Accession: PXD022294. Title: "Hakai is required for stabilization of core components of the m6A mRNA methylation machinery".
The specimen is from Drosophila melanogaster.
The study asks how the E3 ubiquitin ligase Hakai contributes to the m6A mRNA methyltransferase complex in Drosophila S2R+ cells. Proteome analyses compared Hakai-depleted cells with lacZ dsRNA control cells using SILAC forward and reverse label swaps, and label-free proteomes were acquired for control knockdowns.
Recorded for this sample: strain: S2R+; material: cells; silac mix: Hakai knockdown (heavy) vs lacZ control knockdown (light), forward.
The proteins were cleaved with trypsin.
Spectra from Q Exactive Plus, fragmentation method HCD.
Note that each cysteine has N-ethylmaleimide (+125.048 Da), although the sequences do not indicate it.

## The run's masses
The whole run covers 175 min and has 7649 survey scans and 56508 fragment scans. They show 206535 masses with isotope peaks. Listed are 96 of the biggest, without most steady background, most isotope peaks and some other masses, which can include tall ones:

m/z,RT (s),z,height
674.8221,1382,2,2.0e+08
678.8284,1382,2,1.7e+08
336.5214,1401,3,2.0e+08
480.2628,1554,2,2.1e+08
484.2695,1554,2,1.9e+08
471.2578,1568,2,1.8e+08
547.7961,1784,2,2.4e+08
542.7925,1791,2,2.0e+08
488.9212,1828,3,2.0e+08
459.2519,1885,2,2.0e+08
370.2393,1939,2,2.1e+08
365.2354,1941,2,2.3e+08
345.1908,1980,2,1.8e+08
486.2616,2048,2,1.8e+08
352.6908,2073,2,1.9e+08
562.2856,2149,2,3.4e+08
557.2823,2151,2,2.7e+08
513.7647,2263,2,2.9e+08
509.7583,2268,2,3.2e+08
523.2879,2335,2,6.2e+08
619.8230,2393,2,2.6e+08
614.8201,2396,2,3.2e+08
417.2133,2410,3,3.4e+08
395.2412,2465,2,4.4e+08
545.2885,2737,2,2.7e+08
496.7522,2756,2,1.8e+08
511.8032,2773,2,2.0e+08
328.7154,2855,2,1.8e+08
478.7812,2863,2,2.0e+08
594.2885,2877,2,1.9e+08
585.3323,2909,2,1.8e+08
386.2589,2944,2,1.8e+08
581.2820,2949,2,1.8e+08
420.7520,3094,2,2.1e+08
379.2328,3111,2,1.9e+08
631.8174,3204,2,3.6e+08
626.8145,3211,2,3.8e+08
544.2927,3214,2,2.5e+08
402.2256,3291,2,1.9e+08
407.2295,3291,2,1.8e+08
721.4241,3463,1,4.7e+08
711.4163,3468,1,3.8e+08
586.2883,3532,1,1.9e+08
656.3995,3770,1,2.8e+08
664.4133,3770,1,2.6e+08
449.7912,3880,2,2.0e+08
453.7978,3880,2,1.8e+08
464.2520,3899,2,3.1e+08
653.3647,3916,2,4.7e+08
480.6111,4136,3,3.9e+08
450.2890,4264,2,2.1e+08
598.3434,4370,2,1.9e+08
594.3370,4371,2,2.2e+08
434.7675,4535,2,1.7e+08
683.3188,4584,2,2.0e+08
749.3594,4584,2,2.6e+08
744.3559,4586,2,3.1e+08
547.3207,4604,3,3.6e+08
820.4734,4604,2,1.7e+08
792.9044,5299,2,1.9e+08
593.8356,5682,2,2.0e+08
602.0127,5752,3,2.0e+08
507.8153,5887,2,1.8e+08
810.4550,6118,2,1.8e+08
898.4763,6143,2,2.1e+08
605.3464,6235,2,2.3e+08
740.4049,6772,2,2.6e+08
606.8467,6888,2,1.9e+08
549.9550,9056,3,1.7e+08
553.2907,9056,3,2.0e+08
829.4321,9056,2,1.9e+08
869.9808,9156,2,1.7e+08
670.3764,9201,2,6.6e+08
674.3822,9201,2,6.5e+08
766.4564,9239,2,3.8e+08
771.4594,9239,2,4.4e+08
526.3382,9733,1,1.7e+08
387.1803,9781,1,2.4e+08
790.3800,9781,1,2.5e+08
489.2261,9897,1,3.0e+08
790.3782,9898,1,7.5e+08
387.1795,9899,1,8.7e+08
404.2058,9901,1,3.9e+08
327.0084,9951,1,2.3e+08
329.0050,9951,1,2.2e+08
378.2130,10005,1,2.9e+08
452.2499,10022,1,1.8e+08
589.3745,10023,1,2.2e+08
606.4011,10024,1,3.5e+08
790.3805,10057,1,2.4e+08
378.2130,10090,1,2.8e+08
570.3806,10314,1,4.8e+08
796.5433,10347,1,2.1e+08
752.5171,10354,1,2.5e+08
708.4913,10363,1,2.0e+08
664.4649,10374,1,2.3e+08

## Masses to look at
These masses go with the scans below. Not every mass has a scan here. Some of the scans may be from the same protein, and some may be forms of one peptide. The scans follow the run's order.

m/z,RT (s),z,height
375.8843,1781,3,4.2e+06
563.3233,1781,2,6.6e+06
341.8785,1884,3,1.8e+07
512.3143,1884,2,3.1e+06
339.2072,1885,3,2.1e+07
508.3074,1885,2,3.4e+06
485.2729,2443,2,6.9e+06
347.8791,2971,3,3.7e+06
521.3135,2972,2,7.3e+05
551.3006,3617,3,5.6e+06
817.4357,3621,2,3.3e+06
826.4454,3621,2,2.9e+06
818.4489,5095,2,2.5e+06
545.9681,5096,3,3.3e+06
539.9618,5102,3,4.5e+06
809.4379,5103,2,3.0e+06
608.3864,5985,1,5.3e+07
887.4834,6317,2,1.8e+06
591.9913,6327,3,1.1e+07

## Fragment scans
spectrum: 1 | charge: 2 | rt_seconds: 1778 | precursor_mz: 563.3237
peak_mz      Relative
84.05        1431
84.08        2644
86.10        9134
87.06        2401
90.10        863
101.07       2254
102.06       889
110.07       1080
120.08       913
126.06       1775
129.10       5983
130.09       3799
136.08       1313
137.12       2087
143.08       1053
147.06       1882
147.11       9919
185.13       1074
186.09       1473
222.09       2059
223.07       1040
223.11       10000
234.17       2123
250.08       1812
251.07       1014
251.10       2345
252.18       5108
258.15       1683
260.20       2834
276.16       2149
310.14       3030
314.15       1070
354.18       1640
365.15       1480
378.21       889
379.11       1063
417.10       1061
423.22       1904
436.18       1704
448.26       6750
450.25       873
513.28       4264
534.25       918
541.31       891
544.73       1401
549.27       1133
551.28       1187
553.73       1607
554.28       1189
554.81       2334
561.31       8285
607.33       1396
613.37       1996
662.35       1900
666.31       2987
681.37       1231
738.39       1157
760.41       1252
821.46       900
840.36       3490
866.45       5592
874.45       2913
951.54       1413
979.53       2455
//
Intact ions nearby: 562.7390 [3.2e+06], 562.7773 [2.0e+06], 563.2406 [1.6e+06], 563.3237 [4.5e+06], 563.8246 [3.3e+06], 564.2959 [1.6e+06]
Likeliest peptide: RGEGIPAGQIK
Reliability: 99%
Other possibilities: none close
Ion assignments: {"84.05": "imm E-18", "84.08": "imm K-17", "86.10": "imm L/I", "101.07": "imm Q", "102.06": "imm E", "129.10": "y1-18", "130.09": "y1-17", "147.11": "y1", "260.20": "y2", "354.18": "PAGQ internal", "513.28": "b5", "554.81": "precursor-17^2", "613.37": "y6", "681.37": "b7", "738.39": "b8", "866.45": "b9", "951.54": "a10", "979.53": "b10"}

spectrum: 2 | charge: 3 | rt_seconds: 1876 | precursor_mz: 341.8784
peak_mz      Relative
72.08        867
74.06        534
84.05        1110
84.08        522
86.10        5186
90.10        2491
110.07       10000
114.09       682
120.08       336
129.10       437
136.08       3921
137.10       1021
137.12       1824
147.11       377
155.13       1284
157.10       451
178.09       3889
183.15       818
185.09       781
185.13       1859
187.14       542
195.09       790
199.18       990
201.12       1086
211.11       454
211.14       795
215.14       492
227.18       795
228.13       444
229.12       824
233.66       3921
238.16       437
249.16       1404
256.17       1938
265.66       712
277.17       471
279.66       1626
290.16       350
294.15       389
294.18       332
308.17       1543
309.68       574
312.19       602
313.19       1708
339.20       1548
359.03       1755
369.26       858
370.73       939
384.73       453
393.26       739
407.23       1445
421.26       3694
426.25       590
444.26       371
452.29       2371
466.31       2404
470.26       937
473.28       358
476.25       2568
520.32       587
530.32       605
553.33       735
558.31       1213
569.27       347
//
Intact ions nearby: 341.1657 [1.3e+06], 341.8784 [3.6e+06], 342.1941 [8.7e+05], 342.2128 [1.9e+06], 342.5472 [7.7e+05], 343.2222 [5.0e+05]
Likeliest peptide: HGLLHPLTK[+8.0142]
Reliability: 99%
Other possibilities: none close
Ion assignments: {"74.06": "imm T", "86.10": "imm L/I", "110.07": "imm H", "137.12": "y1-18", "155.13": "y1", "183.15": "PL-28 internal", "187.14": "LT-28 internal", "195.09": "b2", "199.18": "LL-28 internal", "211.14": "PL internal", "215.14": "LT internal", "227.18": "LL internal", "233.66": "y4^2", "238.16": "y2-18", "256.17": "y2", "279.66": "b5^2", "290.16": "b3-18", "294.18": "PLT-18 internal", "308.17": "b3", "312.19": "PLT internal", "369.26": "y3", "384.73": "b7^2", "393.26": "a4", "421.26": "b4", "426.25": "b8-18^2", "466.31": "y4", "530.32": "a5", "558.31": "b5"}

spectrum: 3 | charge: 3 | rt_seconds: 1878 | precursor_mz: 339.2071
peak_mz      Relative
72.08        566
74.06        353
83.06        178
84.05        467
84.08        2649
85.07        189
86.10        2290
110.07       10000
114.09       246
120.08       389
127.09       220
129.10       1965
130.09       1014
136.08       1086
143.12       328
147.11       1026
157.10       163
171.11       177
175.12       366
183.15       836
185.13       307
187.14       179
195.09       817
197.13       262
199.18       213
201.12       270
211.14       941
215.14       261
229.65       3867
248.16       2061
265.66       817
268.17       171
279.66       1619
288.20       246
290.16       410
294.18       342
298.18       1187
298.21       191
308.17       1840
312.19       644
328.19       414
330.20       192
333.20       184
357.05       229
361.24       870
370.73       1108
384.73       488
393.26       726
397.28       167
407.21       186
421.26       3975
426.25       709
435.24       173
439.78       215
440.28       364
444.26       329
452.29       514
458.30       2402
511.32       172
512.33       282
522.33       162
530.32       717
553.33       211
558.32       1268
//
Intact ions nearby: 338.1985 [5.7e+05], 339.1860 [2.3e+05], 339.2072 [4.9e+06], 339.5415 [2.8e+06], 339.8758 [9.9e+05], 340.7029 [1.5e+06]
Relative to scan 2, the neutral mass is about 8.01 Da lighter. Shared peaks include that scan's b2, b3, b4, b5, b5^2 and b7^2. Moved by the same mass, divided by the ion's charge: that scan's y1 to 147.11, y2 to 248.16, y3 to 361.24, y4 to 458.30, y4^2 to 229.65.
Likeliest peptide: HGLLHPLTK
Reliability: 99%
Other possibilities: none close
Ion assignments: {"74.06": "y1^2", "84.08": "imm K-17", "86.10": "imm L/I", "110.07": "imm H", "129.10": "y1-18", "130.09": "y1-17", "143.12": "GL-28 internal", "147.11": "y1", "171.11": "GL internal", "183.15": "PL-28 internal", "187.14": "LT-28 internal", "195.09": "b2", "197.13": "LT-18 internal", "211.14": "PL internal", "215.14": "LT internal", "229.65": "y4^2", "248.16": "y2", "279.66": "b5^2", "290.16": "b3-18", "294.18": "PLT-18 internal", "298.18": "y5^2", "308.17": "b3", "312.19": "PLT internal", "328.19": "b6^2", "333.20": "precursor-18^3", "361.24": "y3", "384.73": "b7^2", "393.26": "a4", "421.26": "b4", "426.25": "b8-18^2", "439.78": "y8^2", "440.28": "y4-18", "458.30": "y4", "530.32": "a5", "558.32": "b5"}

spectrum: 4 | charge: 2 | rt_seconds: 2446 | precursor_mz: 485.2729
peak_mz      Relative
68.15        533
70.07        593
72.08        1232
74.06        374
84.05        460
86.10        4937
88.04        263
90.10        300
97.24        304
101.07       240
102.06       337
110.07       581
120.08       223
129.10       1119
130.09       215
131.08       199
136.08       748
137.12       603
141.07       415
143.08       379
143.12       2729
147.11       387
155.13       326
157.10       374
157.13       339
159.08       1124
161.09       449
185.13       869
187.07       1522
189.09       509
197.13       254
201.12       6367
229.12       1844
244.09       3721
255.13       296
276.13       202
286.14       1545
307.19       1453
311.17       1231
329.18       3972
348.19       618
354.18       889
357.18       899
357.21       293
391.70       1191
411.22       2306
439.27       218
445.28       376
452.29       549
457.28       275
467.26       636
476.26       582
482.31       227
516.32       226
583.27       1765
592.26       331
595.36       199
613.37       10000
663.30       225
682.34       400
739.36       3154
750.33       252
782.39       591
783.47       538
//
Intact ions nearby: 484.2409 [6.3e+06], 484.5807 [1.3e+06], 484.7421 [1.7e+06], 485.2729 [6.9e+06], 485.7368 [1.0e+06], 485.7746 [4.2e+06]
Relative to scan 1, the neutral mass is about 156.10 Da lighter. Shared peaks include scan 1's y1 and y6. Moved by the same mass: that scan's b5 to 357.18 (b4 here).
Likeliest peptide: GEGIPAGQIK
Reliability: 99%
Other possibilities: none close
Ion assignments: {"70.07": "imm P", "84.05": "imm E-18", "86.10": "imm L/I", "101.07": "imm Q", "102.06": "imm E", "129.10": "y1-18", "130.09": "y1-17", "147.11": "y1", "159.08": "a2", "187.07": "b2", "244.09": "b3", "307.19": "y6^2", "329.18": "a4", "354.18": "PAGQ internal", "357.18": "b4", "445.28": "y4", "467.26": "PAGQI internal", "476.26": "precursor-18^2", "516.32": "y5", "613.37": "y6", "783.47": "y8"}

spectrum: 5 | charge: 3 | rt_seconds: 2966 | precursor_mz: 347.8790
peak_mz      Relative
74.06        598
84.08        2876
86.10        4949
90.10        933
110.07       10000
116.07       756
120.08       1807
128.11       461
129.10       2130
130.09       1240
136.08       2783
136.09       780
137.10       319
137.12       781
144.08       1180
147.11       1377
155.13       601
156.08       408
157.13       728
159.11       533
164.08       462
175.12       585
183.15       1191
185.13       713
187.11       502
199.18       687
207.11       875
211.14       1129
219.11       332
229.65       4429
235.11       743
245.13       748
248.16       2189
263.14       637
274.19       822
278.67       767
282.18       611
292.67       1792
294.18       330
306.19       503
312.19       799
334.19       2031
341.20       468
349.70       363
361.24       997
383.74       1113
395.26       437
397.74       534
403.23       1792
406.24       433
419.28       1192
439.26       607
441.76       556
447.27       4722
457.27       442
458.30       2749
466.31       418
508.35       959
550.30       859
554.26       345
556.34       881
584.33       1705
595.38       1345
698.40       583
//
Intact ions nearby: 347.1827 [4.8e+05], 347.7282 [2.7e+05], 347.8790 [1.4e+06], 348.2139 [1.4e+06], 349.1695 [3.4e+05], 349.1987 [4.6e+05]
Relative to scan 3, this peptide measures about 26.02 Da heavier. Shared peaks include scan 3's y1, y1^2, y2, y3, y4 and y4^2. Moved by the same mass, divided by the ion's charge: that scan's b3 to 334.19, b4 to 447.27, b5 to 584.33, b5^2 to 292.67, b6^2 to 341.20.
Likeliest peptide: [+26.0157]-HGLLHPLTK
Reliability: 90%
Other possibilities: none close
Ion assignments: {"74.06": "y1^2", "84.08": "imm K-17", "86.10": "imm L/I", "110.07": "imm H", "116.07": "y2-17^2", "129.10": "y1-18", "130.09": "y1-17", "136.09": "a1", "147.11": "y1", "164.08": "b1", "183.15": "PL-28 internal", "211.14": "PL internal", "229.65": "y4^2", "248.16": "y2", "292.67": "b5^2", "294.18": "PLT-18 internal", "306.19": "a3", "312.19": "PLT internal", "334.19": "b3", "341.20": "b6^2", "361.24": "y3", "397.74": "b7^2", "419.28": "a4", "439.26": "b8-18^2", "447.27": "b4", "458.30": "y4", "556.34": "a5", "584.33": "b5"}

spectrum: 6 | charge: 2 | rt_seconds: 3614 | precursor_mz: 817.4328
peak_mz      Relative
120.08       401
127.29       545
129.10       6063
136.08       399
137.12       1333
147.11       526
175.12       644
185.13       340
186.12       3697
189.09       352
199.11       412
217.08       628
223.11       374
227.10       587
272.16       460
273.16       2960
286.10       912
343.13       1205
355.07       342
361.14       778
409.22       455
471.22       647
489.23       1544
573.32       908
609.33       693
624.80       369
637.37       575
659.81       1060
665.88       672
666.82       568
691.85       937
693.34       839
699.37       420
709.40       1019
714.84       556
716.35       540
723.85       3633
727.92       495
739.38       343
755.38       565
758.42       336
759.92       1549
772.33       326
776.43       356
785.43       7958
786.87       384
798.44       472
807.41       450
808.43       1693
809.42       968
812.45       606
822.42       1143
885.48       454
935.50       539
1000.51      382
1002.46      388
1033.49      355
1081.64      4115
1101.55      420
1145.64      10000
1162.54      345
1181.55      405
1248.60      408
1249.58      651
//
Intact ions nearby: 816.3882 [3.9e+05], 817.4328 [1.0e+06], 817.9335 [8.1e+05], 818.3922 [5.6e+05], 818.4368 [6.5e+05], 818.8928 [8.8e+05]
Likeliest peptide: DTSGKPLIQM[+15.9949]SLATR
Reliability: 99%
Other possibilities: none close
Ion assignments: {"175.12": "y1", "189.09": "a2", "217.08": "b2", "272.16": "SLA internal", "273.16": "SGK internal", "286.10": "b3-18", "343.13": "b4-18", "361.14": "b4", "471.22": "b5-18", "489.23": "b5", "573.32": "y10^2", "637.37": "y11^2", "665.88": "y12^2", "699.37": "b7", "709.40": "y13^2", "727.92": "y14-64^2", "758.42": "y7-64", "759.92": "y14^2", "785.43": "precursor-64^2", "808.43": "precursor-18^2", "812.45": "b8", "822.42": "y7", "935.50": "y8", "1081.64": "y10-64", "1145.64": "y10"}

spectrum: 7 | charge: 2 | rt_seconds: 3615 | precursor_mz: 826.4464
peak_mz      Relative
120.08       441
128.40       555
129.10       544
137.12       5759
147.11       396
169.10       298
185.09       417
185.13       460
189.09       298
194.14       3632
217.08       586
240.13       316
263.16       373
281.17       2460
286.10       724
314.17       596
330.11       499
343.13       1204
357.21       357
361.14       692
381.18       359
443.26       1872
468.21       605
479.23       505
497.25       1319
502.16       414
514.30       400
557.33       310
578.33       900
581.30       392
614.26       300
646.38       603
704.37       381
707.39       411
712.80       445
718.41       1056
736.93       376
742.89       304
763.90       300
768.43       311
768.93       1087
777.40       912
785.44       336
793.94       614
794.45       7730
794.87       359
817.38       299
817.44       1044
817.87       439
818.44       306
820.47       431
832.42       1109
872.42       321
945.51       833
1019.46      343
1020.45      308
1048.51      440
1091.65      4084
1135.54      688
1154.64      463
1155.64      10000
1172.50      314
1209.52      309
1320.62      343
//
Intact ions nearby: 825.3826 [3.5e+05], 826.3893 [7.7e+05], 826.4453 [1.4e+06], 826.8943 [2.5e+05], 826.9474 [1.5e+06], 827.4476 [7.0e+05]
Compared with scan 6, the neutral mass is about 18.03 Da heavier. Shared peaks include scan 6's b2 and b4. Shifted by that mass, divided by the ion's charge: that scan's y11^2 to 646.38, y13^2 to 718.41, y14^2 to 768.93.
Likeliest peptide: DTSGK[+8.0142]PLIQM[+15.9949]SLATR[+10.0083]
Reliability: 99%
Other possibilities: none close
Ion assignments: {"185.13": "y1", "189.09": "a2", "217.08": "b2", "263.16": "SGK[+8.0142]-18 internal", "281.17": "SGK[+8.0142] internal", "286.10": "b3-18", "343.13": "b4-18", "357.21": "y3", "361.14": "b4", "479.23": "b5-18", "497.25": "b5", "557.33": "y5", "578.33": "y10^2", "646.38": "y11^2", "704.37": "y6", "707.39": "b7", "718.41": "y13^2", "736.93": "y14-64^2", "768.43": "y7-64", "768.93": "y14^2", "794.45": "precursor-64^2", "817.44": "precursor-18^2", "820.47": "b8", "832.42": "y7", "945.51": "y8", "1091.65": "y10-64", "1155.64": "y10"}

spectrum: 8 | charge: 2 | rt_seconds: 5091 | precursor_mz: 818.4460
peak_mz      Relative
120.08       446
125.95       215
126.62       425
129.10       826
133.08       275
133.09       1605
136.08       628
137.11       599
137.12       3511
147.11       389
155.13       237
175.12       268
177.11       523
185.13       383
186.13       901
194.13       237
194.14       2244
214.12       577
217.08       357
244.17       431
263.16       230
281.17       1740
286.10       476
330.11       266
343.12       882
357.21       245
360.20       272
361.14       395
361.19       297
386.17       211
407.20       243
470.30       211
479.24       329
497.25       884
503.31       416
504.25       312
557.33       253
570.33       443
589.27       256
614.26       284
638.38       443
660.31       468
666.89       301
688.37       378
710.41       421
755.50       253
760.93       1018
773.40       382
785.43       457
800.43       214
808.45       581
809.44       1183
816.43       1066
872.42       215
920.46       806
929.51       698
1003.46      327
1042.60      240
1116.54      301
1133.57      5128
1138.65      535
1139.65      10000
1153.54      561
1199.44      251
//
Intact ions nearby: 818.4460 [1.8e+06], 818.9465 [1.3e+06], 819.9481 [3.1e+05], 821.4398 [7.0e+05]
Against scan 7, this peptide measures about 16.00 Da lighter. Recurring here: that scan's b2, b4, b5, y1, y3 and y5. Moved by the same mass, divided by the ion's charge: that scan's y6 to 688.37, y7 to 816.43, y8 to 929.51, y10 to 1139.65, y10^2 to 570.33.
Likeliest peptide: DTSGK[+8.0142]PLIQMSLATR[+10.0083]
Reliability: 99%
Other possibilities: none close
Ion assignments: {"185.13": "y1", "194.14": "GK[+8.0142] internal", "217.08": "b2", "263.16": "SGK[+8.0142]-18 internal", "281.17": "SGK[+8.0142] internal", "286.10": "b3-18", "343.12": "b4-18", "357.21": "y3", "361.14": "b4", "470.30": "y4", "479.24": "b5-18", "497.25": "b5", "557.33": "y5", "570.33": "y10^2", "638.38": "y11^2", "666.89": "y12^2", "688.37": "y6", "710.41": "y13^2", "760.93": "y14^2", "809.44": "precursor-18^2", "816.43": "y7", "929.51": "y8", "1042.60": "y9", "1139.65": "y10"}

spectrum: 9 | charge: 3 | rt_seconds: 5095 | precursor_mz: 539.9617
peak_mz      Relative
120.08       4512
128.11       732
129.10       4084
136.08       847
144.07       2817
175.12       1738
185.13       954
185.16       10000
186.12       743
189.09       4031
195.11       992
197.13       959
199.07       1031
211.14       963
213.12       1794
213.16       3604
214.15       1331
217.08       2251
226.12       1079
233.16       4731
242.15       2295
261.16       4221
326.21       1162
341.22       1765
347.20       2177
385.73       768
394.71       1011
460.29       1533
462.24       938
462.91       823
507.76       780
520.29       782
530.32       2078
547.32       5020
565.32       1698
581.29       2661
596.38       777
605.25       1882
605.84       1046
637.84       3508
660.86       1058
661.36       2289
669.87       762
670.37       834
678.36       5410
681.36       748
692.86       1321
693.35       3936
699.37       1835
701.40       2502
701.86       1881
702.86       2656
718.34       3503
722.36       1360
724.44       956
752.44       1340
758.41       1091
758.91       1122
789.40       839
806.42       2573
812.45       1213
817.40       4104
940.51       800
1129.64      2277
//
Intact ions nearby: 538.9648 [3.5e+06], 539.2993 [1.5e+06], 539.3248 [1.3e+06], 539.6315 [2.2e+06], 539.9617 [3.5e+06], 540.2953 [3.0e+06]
Relative to scan 6, the neutral mass is about 15.99 Da lighter. Shared peaks include that scan's b2, b7, b8 and y1. Shifted by that mass, divided by the ion's charge: that scan's y7 to 806.42, y10 to 1129.64, y10^2 to 565.32, y13^2 to 701.40.
Likeliest peptide: DTSGKPLIQMSLATR
Reliability: 99%
Other possibilities: none close
Ion assignments: {"175.12": "y1", "189.09": "a2", "199.07": "b2-18", "217.08": "b2", "347.20": "y3", "394.71": "y7-18^2", "460.29": "y4", "462.24": "b9-17^2", "547.32": "y5", "565.32": "y10^2", "678.36": "y6", "681.36": "b7-18", "699.37": "b7", "701.40": "y13^2", "789.40": "y7-17", "806.42": "y7", "812.45": "b8", "940.51": "b9", "1129.64": "y10"}

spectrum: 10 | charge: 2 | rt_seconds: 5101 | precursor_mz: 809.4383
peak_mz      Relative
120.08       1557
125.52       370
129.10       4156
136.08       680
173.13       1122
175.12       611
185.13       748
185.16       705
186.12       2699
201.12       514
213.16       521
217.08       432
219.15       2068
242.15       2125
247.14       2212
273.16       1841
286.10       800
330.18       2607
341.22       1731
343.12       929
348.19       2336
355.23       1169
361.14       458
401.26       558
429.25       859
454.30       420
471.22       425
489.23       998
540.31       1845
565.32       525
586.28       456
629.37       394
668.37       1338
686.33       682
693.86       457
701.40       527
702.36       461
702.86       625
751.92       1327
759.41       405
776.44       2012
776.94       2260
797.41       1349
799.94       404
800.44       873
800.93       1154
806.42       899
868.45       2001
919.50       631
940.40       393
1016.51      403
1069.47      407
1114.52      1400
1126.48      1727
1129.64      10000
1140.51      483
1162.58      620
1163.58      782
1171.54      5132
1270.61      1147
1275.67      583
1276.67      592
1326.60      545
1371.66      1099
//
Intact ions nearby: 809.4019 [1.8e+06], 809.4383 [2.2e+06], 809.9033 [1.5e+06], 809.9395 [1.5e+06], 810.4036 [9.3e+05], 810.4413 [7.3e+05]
The same neutral mass as scan 9, at another charge and at about the same time. The peaks in common include that scan's b2, y1, y7, y10, y10^2 and y13^2.
Likeliest peptide: DTSGKPLIQMSLATR
Reliability: 99%
Other possibilities: none close
Ion assignments: {"175.12": "y1", "217.08": "b2", "273.16": "SGK internal", "286.10": "b3-18", "330.18": "y3-17", "343.12": "b4-18", "355.23": "LIQ internal", "361.14": "b4", "471.22": "b5-18", "489.23": "b5", "565.32": "y10^2", "629.37": "y11^2", "701.40": "y13^2", "751.92": "y14^2", "806.42": "y7", "919.50": "y8", "1129.64": "y10"}

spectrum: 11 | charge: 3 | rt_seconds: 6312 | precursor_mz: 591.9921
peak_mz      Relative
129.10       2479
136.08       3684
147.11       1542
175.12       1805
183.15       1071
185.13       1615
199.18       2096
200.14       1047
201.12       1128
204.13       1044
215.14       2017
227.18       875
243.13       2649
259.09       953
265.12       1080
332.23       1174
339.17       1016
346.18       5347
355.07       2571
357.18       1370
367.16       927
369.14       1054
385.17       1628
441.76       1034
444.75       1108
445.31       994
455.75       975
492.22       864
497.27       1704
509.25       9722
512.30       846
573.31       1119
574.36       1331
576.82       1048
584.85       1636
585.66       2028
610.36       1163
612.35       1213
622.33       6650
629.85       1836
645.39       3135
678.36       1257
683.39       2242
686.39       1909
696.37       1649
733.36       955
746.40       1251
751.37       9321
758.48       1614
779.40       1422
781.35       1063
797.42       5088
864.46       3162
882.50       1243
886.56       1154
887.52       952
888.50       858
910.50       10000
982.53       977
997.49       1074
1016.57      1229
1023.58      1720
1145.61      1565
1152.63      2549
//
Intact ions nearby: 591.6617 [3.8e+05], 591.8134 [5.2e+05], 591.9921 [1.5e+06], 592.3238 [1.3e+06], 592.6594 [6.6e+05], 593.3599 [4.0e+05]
Likeliest peptide: LVRPDDTLIELYGNR
Reliability: 99%
Other possibilities: none close
Ion assignments: {"136.08": "imm Y", "175.12": "y1", "199.18": "LI-28 internal", "215.14": "TL internal", "227.18": "LI internal", "243.13": "IE internal", "346.18": "y3", "455.75": "b8^2", "492.22": "y4-17", "509.25": "y4", "512.30": "b9^2", "576.82": "b10^2", "622.33": "y5", "678.36": "b6-18", "696.37": "b6", "733.36": "y6-18", "751.37": "y6", "779.40": "b7-18", "797.42": "b7", "864.46": "y7", "882.50": "a8", "910.50": "b8", "1023.58": "b9", "1152.63": "b10"}

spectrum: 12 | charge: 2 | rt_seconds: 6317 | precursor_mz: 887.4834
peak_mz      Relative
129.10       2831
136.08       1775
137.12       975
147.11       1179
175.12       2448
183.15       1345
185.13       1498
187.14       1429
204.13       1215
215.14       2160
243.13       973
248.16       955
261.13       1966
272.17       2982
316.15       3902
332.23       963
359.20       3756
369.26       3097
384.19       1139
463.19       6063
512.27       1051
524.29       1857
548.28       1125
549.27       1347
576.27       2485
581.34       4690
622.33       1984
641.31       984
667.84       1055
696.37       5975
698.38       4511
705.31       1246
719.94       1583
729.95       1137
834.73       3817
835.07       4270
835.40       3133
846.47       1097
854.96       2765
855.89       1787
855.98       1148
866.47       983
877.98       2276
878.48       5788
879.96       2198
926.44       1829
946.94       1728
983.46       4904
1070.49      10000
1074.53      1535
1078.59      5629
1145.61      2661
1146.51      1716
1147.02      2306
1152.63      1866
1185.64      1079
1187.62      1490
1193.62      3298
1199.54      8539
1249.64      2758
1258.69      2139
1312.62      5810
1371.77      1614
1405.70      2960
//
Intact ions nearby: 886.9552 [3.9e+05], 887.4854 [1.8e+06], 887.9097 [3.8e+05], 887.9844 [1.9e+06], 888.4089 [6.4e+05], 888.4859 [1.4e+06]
Same neutral mass as scan 11, at another charge and at about the same time. Recurring here: that scan's b6, b10, y1 and y5.
Likeliest peptide: LVRPDDTLIELYGNR
Reliability: 90%
Other possibilities: none close
Ion assignments: {"136.08": "imm Y", "175.12": "y1", "369.26": "b3", "581.34": "b5", "622.33": "y5", "696.37": "b6", "878.48": "precursor-18^2", "1078.59": "y9", "1152.63": "b10", "1193.62": "y10", "1405.70": "y12"}
Likely interfering peptide: SDLM[+15.9949]LESGCPELSPR, 2+, precursor 887.91. Ions: y2 272.17, b3 316.15, y3 359.20, b4 463.19, b5 576.27, y6 698.38, b6 705.31, y7 926.44, y8 983.46, y9 1070.49, y10 1199.54, y11 1312.62

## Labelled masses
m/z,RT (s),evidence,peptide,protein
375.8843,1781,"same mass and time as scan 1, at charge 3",RGEGIPAGQIK,eIF2D
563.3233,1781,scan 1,RGEGIPAGQIK,eIF2D
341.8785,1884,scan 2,HGLLHPLTK[+8.0142],eIF2D
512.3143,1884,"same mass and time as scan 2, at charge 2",HGLLHPLTK[+8.0142],eIF2D
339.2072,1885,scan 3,HGLLHPLTK,eIF2D
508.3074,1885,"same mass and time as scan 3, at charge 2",HGLLHPLTK,eIF2D
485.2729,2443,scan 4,GEGIPAGQIK,eIF2D
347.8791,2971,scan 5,[+26.0157]-HGLLHPLTK,eIF2D
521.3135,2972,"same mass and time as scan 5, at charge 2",[+26.0157]-HGLLHPLTK,eIF2D
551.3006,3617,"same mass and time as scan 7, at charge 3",DTSGK[+8.0142]PLIQM[+15.9949]SLATR[+10.0083],eIF2D
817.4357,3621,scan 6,DTSGKPLIQM[+15.9949]SLATR,eIF2D
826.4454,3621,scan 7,DTSGK[+8.0142]PLIQM[+15.9949]SLATR[+10.0083],eIF2D
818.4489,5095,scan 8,DTSGK[+8.0142]PLIQMSLATR[+10.0083],eIF2D
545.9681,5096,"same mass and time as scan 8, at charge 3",DTSGK[+8.0142]PLIQMSLATR[+10.0083],eIF2D
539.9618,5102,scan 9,DTSGKPLIQMSLATR,eIF2D
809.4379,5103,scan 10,DTSGKPLIQMSLATR,eIF2D
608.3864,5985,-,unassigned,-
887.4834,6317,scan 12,LVRPDDTLIELYGNR,eIF2D
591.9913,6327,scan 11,LVRPDDTLIELYGNR,eIF2D

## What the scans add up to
- Scans 1, 2, 3, 4, 5, 6, 7, 8, 9, 10, 11 and 12: 5 peptides of Ligatin (eIF2D, Q9GU72). These scans cover residues 393-403, 413-436 and 462-476 of its 563 residues.